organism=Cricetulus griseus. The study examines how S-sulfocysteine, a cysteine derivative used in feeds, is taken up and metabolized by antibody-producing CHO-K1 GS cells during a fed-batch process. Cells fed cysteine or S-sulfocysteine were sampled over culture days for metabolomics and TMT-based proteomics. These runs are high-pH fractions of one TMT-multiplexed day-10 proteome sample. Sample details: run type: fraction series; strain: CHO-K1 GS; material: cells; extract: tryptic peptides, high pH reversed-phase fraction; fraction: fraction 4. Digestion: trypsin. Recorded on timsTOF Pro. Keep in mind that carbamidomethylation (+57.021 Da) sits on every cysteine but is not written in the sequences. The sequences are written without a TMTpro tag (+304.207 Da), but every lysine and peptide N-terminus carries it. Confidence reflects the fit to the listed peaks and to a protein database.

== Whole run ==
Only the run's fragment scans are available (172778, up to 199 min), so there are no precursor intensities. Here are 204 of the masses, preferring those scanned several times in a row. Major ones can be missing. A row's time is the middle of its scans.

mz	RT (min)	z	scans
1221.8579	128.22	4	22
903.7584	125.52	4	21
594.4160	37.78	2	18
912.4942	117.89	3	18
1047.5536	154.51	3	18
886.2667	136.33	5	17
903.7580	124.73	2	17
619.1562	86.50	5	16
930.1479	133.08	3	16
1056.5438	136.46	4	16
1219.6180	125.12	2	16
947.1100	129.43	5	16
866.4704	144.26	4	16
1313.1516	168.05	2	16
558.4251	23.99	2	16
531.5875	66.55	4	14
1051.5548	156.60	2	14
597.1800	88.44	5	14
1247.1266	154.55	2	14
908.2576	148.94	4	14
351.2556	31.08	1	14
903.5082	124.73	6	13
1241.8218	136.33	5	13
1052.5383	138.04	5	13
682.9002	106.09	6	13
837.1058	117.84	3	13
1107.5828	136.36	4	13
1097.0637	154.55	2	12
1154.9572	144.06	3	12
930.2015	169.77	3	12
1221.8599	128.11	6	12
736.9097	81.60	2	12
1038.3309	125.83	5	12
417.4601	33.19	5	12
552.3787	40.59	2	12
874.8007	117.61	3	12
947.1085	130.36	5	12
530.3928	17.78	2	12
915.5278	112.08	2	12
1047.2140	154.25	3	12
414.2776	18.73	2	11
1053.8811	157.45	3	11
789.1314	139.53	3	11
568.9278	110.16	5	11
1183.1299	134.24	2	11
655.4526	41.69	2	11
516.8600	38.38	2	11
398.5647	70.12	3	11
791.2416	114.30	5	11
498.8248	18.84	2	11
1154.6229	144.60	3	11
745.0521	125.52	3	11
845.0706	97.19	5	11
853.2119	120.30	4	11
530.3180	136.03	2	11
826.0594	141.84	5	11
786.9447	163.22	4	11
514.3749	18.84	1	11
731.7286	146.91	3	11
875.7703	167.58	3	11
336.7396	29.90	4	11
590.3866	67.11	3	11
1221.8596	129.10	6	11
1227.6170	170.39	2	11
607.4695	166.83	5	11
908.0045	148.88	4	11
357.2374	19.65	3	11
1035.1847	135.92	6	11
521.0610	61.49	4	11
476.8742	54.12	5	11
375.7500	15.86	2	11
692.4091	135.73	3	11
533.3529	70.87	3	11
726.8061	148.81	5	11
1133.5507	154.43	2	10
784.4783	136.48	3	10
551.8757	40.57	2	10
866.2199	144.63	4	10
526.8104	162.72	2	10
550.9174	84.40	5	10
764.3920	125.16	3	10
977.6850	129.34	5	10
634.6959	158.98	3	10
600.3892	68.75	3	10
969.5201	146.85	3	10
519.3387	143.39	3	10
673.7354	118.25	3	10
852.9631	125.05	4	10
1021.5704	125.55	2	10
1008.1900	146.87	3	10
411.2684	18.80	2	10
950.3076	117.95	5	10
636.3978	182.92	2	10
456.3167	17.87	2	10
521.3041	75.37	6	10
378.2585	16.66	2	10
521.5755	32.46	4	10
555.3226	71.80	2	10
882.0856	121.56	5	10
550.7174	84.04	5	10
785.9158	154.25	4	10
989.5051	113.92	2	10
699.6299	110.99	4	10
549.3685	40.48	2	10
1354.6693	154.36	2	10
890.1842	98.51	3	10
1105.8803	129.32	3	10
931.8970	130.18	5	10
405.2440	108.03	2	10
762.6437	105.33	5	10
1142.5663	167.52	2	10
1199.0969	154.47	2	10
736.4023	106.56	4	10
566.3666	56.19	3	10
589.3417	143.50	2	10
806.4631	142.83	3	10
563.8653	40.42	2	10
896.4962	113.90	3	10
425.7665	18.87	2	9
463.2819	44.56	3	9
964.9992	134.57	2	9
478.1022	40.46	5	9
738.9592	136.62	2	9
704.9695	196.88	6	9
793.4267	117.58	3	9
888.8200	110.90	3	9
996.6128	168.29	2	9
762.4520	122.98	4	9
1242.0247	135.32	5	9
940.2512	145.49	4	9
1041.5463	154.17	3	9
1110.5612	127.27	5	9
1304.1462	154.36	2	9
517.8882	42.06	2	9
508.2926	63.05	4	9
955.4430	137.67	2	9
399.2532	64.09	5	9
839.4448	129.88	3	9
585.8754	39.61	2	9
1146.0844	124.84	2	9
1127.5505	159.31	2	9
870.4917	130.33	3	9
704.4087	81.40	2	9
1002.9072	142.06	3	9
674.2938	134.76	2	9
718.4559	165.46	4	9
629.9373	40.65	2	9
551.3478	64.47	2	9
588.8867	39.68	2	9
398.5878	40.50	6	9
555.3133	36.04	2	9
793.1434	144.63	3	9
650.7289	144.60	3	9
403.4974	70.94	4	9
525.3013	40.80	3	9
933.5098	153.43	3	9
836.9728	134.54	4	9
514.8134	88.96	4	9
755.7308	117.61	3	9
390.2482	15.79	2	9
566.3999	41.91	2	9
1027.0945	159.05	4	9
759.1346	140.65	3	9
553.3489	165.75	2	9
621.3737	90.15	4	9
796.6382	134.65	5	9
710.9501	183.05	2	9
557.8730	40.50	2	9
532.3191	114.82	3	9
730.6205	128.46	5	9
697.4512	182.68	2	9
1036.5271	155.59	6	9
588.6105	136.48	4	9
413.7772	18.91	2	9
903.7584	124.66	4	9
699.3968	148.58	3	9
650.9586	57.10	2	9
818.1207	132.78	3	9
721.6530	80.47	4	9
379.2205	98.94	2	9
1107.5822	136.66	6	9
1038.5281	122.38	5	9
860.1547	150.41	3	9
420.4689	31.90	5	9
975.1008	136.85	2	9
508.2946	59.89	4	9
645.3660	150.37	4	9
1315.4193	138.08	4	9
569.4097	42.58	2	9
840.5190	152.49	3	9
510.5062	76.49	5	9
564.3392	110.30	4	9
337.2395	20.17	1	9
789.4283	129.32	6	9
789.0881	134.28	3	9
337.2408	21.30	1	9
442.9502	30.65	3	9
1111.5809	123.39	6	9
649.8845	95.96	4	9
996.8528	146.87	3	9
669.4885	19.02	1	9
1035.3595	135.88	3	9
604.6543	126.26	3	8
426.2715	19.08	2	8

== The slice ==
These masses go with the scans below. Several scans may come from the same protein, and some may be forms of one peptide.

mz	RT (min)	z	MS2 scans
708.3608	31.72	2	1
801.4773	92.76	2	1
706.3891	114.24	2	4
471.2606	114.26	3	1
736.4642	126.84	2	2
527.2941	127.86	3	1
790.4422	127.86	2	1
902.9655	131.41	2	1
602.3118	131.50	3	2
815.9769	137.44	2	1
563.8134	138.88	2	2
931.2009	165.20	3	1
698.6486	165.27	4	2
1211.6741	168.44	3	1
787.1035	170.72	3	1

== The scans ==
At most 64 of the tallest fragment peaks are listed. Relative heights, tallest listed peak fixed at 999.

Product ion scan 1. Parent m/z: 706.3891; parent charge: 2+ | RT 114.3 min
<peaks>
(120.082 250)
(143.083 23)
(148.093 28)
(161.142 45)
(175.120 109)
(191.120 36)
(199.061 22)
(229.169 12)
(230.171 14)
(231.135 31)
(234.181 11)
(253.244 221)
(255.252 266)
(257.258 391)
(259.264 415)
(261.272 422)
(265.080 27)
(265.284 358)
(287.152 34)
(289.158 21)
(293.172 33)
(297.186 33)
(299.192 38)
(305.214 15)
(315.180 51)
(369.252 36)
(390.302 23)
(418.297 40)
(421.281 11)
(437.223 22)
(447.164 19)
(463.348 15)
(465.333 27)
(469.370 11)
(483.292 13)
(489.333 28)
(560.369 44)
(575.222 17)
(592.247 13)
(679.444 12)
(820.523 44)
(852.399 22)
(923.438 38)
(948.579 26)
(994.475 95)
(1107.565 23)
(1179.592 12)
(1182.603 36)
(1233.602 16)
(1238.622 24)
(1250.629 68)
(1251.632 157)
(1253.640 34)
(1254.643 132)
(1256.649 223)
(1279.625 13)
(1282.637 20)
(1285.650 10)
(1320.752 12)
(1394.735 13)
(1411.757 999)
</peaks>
Peptide call: IAAFLQCER (probable, 90%)
Fragment annotation: 120.08 = F immonium; 175.12 = y1; 305.21 = tag ion; 390.30 = a1; 418.30 = b1; 447.16 = y3-NH3; 489.33 = b2; 560.37 = b3; 575.22 = y4-NH3; 592.25 = y4; 820.52 = b5; 852.40 = y6; 923.44 = y7; 948.58 = b6; 994.48 = y8; 1411.76 = p

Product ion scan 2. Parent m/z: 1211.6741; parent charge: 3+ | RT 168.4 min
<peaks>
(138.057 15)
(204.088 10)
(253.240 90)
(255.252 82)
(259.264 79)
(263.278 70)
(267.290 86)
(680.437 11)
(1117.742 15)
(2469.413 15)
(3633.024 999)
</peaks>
Peptide call: LTLVCSTSPGPLELDLTGDLESFKK (uncertain, 60%)
Fragment annotation: 680.44 = y6++; 1117.74 = y4; 3633.02 = p

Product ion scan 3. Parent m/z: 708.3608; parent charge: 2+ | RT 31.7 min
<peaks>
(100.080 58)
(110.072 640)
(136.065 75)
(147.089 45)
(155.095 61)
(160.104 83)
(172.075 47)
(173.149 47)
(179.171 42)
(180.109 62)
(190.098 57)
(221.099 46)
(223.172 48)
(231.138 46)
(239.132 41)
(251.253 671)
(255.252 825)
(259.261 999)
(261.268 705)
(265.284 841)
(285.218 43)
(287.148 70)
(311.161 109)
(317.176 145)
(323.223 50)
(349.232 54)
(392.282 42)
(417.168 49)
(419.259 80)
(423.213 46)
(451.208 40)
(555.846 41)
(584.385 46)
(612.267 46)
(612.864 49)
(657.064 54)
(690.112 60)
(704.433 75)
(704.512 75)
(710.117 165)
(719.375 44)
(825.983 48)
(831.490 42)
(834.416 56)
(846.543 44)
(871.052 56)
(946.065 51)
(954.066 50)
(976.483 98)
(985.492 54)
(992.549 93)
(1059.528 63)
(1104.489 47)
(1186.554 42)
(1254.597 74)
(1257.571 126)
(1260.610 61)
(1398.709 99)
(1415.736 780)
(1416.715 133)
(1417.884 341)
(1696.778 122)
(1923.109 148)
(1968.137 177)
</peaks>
Peptide call: NYHAWQHR (probable, 90%)
Fragment annotation: 110.07 = H immonium; 419.26 = b1; 423.21 = y3-NH3; 719.38 = b3; 834.42 = y6; 976.48 = b5

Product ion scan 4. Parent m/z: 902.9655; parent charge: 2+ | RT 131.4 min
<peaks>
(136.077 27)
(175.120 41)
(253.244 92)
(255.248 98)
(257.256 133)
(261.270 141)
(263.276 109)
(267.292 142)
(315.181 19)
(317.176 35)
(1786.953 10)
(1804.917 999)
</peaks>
Peptide call: SSSSMVLGYWDIR (uncertain, 60%)
Fragment annotation: 136.08 = Y immonium; 175.12 = y1; 1804.92 = p

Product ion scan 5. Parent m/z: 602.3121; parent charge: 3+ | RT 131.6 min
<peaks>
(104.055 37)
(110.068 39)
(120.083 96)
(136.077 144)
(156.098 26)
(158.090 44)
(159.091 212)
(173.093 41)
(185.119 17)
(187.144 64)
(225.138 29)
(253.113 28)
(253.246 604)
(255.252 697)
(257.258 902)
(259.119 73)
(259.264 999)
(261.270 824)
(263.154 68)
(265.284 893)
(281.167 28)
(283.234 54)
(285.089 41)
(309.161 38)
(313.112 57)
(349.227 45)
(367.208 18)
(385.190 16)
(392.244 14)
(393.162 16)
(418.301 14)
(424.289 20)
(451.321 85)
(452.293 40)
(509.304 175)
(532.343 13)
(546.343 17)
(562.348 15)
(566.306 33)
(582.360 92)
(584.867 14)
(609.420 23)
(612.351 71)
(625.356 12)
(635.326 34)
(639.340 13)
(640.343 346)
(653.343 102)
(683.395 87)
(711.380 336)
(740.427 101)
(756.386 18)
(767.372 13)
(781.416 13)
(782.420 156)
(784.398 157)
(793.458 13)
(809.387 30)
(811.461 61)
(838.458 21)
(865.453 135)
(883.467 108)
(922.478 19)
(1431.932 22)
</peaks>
Peptide call: SSSSMVLGYWDIR (probable, 90%)
Fragment annotation: 104.06 = M immonium; 136.08 = Y immonium; 158.09 = y1-NH3; 159.09 = W immonium; 392.24 = b1; 566.31 = b3; 635.33 = b4-H2O; 653.34 = b4; 756.39 = a5; 784.40 = b5; 809.39 = y6; 865.45 = b6-H2O; 883.47 = b6; 922.48 = y7

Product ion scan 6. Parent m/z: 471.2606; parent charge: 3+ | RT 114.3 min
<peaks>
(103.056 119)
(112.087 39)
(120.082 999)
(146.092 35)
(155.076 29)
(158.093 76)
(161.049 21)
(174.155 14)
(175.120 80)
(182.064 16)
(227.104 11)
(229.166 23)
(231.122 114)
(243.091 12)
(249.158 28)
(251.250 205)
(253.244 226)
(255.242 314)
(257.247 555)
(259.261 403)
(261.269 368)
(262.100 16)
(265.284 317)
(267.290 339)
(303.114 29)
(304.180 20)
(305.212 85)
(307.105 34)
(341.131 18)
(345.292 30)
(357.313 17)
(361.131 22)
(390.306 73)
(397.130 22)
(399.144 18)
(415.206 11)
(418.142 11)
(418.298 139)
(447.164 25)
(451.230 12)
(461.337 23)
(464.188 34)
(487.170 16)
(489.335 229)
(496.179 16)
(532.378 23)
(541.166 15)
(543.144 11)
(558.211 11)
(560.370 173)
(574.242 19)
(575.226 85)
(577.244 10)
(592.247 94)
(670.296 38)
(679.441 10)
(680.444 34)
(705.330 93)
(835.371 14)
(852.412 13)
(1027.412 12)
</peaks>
The same neutral mass as scan 1, in a different charge state and at about the same time. Shared peaks include that scan's b1, b2, b3, y1, y4 and y6.
Peptide call: IAAFLQCER (secure, 99%)
Fragment annotation: 112.09 = R-NH3 immonium; 120.08 = F immonium; 158.09 = y1-NH3; 175.12 = y1; 305.21 = tag ion; 390.31 = a1; 418.30 = b1; 447.16 = y3-NH3; 461.34 = a2; 464.19 = y3; 489.34 = b2; 532.38 = a3; 560.37 = b3; 574.24 = y4-H2O; 575.23 = y4-NH3; 592.25 = y4; 705.33 = y5; 835.37 = y6-NH3; 852.41 = y6

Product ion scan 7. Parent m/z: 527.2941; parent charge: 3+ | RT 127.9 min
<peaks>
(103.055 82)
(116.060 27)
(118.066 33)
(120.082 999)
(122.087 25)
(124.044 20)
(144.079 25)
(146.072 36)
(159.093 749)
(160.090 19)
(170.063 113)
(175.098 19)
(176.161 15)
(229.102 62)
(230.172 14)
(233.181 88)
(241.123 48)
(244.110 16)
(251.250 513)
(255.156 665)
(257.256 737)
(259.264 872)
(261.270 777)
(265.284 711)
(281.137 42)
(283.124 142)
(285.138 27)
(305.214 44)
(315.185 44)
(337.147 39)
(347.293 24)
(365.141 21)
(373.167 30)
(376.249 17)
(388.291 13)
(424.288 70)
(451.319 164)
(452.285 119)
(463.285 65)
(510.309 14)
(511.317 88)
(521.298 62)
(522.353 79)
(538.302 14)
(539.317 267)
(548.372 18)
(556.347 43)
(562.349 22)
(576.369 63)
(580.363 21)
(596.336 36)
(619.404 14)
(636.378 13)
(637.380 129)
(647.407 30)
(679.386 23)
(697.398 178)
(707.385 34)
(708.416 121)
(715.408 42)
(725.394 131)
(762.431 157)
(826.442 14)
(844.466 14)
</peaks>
Peptide call: FSWFAGEK (secure, 99%)
Fragment annotation: 120.08 = F immonium; 159.09 = W immonium; 305.21 = tag ion; 424.29 = a1; 451.32 = y1; 452.29 = b1; 511.32 = a2; 521.30 = y6++; 539.32 = b2; 562.35 = y2-H2O; 580.36 = y2; 637.38 = y3; 697.40 = a3; 707.39 = b3-H2O; 708.42 = y4; 725.39 = b3

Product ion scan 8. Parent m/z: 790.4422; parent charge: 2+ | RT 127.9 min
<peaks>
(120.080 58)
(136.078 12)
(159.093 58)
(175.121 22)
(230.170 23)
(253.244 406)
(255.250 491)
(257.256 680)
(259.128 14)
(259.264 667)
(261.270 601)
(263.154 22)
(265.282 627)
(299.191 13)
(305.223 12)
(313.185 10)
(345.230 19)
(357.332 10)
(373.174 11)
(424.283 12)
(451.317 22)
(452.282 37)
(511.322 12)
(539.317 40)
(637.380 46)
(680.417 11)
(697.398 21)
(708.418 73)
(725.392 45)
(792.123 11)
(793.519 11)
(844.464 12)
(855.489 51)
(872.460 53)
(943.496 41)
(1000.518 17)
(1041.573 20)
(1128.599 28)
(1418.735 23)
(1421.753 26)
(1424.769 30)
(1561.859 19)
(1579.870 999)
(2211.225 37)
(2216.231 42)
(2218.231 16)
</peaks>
Same neutral mass as scan 7, in a different charge state and at about the same time. The peaks in common include that scan's b1, b2, b3, y1, y3 and y4.
Peptide call: FSWFAGEK (probable, 90%)
Fragment annotation: 120.08 = F immonium; 159.09 = W immonium; 424.28 = a1; 451.32 = y1; 452.28 = b1; 511.32 = a2; 539.32 = b2; 637.38 = y3; 697.40 = a3; 708.42 = y4; 725.39 = b3; 844.46 = a4; 855.49 = y5; 872.46 = b4; 943.50 = b5; 1000.52 = b6; 1041.57 = y6; 1128.60 = y7; 1579.87 = p

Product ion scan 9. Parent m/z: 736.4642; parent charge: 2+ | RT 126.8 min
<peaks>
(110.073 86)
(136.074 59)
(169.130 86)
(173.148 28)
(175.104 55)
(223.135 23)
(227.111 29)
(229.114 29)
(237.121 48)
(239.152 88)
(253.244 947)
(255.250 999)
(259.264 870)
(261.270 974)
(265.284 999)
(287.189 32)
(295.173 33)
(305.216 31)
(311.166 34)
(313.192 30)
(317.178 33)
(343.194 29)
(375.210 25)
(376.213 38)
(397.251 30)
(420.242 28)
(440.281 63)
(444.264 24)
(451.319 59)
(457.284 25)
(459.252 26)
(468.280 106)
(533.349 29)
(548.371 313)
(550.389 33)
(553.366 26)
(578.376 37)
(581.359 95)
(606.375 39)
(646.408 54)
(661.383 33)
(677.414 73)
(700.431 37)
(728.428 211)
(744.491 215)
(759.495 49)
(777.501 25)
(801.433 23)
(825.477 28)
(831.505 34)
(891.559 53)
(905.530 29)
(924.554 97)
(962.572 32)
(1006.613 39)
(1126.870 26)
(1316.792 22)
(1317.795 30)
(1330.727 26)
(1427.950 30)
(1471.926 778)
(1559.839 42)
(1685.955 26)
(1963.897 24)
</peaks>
Peptide call: YLFPVPK (secure, 99%)
Fragment annotation: 136.07 = Y immonium; 305.22 = tag ion; 440.28 = a1; 451.32 = y1; 468.28 = b1; 548.37 = y2; 553.37 = a2; 581.36 = b2; 700.43 = a3; 728.43 = b3; 744.49 = y4; 825.48 = b4; 891.56 = y5; 924.55 = b5

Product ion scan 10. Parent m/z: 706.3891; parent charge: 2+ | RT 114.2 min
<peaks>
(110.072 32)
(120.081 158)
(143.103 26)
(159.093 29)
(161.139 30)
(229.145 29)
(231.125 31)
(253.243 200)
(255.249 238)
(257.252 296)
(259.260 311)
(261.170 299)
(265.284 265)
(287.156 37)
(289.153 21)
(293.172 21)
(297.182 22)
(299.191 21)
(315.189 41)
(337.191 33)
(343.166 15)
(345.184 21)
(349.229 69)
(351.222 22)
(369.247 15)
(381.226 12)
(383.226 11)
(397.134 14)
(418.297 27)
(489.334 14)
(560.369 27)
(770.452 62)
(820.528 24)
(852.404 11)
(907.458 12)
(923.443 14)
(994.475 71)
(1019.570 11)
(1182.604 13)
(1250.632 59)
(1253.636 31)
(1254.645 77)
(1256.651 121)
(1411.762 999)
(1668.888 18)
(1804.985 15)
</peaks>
The same precursor as scan 1 and at about the same time. Shared peaks include that scan's b1, b2, b3, b5, y6, y7 and y8.
Peptide call: IAAFLQCER (probable, 90%)
Fragment annotation: 120.08 = F immonium; 418.30 = b1; 489.33 = b2; 560.37 = b3; 820.53 = b5; 852.40 = y6; 923.44 = y7; 994.48 = y8; 1411.76 = p

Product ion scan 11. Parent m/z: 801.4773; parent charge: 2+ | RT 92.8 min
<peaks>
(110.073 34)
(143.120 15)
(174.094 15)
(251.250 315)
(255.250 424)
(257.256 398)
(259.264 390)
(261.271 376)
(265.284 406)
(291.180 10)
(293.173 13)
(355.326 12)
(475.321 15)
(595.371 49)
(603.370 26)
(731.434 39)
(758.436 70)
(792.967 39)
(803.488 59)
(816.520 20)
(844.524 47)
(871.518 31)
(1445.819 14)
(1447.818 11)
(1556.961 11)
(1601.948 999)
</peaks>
Peptide call: GIQQLYGSK (probable, 90%)
Fragment annotation: 475.32 = b2; 595.37 = y3; 603.37 = b3; 731.43 = b4; 758.44 = y4; 792.97 = p-NH3++; 816.52 = a5; 844.52 = b5; 871.52 = y5; 1601.95 = p

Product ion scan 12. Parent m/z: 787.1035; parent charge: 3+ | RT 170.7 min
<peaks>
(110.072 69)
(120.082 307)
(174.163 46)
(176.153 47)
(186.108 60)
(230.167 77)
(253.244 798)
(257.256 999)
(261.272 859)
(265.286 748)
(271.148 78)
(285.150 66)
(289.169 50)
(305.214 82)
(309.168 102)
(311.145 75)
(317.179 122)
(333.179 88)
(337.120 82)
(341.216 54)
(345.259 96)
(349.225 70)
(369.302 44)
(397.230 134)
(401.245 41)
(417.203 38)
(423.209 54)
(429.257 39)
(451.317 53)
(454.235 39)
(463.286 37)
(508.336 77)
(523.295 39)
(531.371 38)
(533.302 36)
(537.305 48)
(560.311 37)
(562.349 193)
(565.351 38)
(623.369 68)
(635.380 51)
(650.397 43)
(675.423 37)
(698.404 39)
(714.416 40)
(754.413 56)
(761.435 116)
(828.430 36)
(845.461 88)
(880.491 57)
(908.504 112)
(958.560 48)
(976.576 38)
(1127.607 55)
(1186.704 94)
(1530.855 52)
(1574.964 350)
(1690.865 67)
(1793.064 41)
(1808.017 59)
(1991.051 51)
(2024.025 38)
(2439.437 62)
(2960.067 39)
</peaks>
Peptide call: LDLDFPNLPYLMDGK (probable, 90%)
Fragment annotation: 120.08 = F immonium; 305.21 = tag ion; 451.32 = y1; 508.34 = y2; 623.37 = y3; 754.41 = y4; 761.44 = b4; 908.50 = b5; 1127.61 = y7

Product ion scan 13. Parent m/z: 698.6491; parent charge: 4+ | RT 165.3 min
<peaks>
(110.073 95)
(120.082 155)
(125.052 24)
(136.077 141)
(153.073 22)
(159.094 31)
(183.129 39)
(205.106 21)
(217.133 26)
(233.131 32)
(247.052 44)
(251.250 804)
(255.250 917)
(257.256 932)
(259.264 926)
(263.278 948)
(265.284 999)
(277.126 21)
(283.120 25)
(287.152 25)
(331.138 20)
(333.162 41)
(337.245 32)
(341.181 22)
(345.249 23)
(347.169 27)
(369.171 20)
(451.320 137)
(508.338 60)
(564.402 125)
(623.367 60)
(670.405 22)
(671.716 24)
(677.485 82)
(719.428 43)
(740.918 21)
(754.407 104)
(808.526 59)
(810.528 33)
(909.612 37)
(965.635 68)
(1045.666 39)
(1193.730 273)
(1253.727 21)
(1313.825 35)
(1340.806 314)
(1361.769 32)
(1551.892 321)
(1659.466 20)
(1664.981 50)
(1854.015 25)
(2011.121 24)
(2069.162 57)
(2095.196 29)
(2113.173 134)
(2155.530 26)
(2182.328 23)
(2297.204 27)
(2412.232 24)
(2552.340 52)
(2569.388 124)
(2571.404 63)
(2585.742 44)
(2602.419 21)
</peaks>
Relative to scan 12, the neutral mass is about 432.28 Da heavier. The peaks in common include that scan's y1, y2, y3 and y4. Shifted by that mass: scan 12's b4 to 1193.73 (b5 here), b5 to 1340.81 (b6 here).
Peptide call: KLDLDFPNLPYLMDGK (secure, 99%)
Fragment annotation: 120.08 = F immonium; 136.08 = Y immonium; 451.32 = y1; 508.34 = y2; 623.37 = y3; 719.43 = b7++; 754.41 = y4; 965.64 = b3; 1193.73 = b5; 1340.81 = b6; 1551.89 = b8; 1664.98 = b9

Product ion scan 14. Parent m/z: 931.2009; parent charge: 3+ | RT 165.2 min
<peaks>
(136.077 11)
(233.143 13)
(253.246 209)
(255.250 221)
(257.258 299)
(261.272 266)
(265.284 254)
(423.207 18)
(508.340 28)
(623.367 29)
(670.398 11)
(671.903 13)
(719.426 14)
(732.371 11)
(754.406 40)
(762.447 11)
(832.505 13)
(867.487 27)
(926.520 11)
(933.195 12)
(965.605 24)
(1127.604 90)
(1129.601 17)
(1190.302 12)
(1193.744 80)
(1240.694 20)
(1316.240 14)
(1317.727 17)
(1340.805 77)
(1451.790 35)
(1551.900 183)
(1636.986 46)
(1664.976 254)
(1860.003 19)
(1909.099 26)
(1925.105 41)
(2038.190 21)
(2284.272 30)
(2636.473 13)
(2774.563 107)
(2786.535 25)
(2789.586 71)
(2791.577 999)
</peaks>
The same neutral mass as scan 13, in a different charge state and at about the same time. Recurring here: that scan's b5, b6, b7++, b8, b9, y2, y3 and y4.
Peptide call: KLDLDFPNLPYLMDGK (secure, 99%)
Fragment annotation: 136.08 = Y immonium; 508.34 = y2; 623.37 = y3; 719.43 = b7++; 754.41 = y4; 867.49 = y5; 1127.60 = y7; 1193.74 = b5; 1240.69 = y8; 1340.81 = b6; 1451.79 = y10; 1551.90 = b8; 1636.99 = a9; 1664.98 = b9; 1925.11 = b11; 2038.19 = b12; 2284.27 = b14; 2791.58 = p

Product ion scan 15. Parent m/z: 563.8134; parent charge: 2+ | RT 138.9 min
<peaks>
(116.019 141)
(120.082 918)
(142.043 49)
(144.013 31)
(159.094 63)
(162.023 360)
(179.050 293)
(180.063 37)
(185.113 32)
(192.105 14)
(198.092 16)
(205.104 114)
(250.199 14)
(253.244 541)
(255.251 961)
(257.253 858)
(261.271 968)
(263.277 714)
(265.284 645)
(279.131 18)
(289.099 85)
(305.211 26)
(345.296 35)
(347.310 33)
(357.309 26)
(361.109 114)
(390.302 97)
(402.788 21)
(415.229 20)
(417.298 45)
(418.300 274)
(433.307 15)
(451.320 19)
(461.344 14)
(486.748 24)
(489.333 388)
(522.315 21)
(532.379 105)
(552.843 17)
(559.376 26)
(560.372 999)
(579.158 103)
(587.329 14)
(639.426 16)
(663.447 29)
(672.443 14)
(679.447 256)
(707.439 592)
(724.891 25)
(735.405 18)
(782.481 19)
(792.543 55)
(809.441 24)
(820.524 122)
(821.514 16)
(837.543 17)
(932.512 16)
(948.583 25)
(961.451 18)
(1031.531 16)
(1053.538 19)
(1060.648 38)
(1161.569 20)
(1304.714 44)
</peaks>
Relative to scan 6, this peptide measures about 285.15 Da lighter. Recurring here: that scan's b1, b2 and b3.
Peptide call: IAAFLQC (secure, 98%)
Fragment annotation: 120.08 = F immonium; 179.05 = y1; 390.30 = a1; 418.30 = b1; 461.34 = a2; 489.33 = b2; 532.38 = a3; 560.37 = b3; 679.45 = a4; 707.44 = b4; 820.52 = b5; 948.58 = b6

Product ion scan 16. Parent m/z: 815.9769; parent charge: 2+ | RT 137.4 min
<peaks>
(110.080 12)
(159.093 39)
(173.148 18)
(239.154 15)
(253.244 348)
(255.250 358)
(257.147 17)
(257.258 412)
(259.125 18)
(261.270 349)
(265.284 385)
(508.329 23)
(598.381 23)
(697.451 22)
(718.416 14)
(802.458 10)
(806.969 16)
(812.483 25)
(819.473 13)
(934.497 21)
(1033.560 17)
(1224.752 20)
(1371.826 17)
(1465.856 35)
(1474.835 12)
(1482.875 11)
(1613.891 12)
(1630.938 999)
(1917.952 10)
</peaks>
Peptide call: SQWLDVKF (favoured, 80%)
Fragment annotation: 159.09 = W immonium; 598.38 = y2; 697.45 = y3; 806.97 = p-H2O++; 812.48 = y4; 819.47 = b4; 934.50 = b5; 1033.56 = b6; 1465.86 = b7; 1630.94 = p

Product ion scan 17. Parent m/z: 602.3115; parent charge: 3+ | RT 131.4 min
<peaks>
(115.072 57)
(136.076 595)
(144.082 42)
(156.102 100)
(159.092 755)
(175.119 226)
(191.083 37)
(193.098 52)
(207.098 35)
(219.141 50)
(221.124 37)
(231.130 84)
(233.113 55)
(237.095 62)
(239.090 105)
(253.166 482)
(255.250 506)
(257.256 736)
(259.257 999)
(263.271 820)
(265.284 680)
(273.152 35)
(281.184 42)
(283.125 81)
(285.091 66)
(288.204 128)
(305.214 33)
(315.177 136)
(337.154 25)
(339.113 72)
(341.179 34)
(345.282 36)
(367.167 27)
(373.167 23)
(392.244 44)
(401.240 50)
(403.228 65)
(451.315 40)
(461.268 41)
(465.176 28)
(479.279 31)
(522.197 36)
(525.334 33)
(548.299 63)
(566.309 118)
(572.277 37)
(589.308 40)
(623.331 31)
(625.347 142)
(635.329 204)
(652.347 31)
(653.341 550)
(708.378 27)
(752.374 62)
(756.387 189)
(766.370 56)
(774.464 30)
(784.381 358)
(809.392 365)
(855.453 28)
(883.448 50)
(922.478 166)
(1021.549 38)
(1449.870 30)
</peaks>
The same precursor as scan 5 and at about the same time. The peaks in common include scan 5's b1, b3, b4, b5, b6, y6 and y7.
Peptide call: SSSSMVLGYWDIR (secure, 99%)
Fragment annotation: 136.08 = Y immonium; 159.09 = W immonium; 175.12 = y1; 288.20 = y2; 305.21 = tag ion; 392.24 = b1; 403.23 = y3; 461.27 = b2-H2O; 465.18 = internal YWD; 479.28 = b2; 522.20 = internal GYWD; 548.30 = b3-H2O; 566.31 = b3; 572.28 = y4-NH3; 589.31 = y4; 625.35 = a4; 635.33 = b4-H2O; 653.34 = b4; 752.37 = y5; 756.39 = a5; 766.37 = b5-H2O; 784.38 = b5; 809.39 = y6; 855.45 = a6; 883.45 = b6; 922.48 = y7; 1021.55 = y8

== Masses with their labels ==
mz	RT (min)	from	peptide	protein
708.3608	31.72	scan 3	NYHAWQHR	Fnta
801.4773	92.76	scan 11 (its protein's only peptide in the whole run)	GIQQLYGSK	MMP14 (rests on one peptide)
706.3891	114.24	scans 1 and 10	IAAFLQCER	Gstm3
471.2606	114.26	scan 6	IAAFLQCER	Gstm3
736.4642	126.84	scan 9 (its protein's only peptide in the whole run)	YLFPVPK	Imp4 (rests on one peptide)
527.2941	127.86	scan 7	FSWFAGEK	Gstm3
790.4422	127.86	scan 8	FSWFAGEK	Gstm3
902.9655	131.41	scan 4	SSSSMVLGYWDIR (uncertain)	Gstm3, if the peptide is right
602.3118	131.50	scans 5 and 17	SSSSMVLGYWDIR	Gstm3
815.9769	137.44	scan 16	SQWLDVKF (uncertain)	Gstm3, if the peptide is right
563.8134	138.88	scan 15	IAAFLQC	Gstm3
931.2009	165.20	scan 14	KLDLDFPNLPYLMDGK	Gstm3
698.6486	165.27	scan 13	KLDLDFPNLPYLMDGK	Gstm3
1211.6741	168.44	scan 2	LTLVCSTSPGPLELDLTGDLESFKK (uncertain)	Arhgdia, if the peptide is right
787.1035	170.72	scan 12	LDLDFPNLPYLMDGK	Gstm3

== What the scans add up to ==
- Scans 1, 5, 6, 7, 8, 10, 12, 13, 14, 15 and 17: 6 peptides of Glutathione S-transferase (Gstm3, G3ILF1). These scans cover residues 5-17, 58-73, 151-158 and 200-208 of its 227 residues. Scans 4 and 16 may belong here too.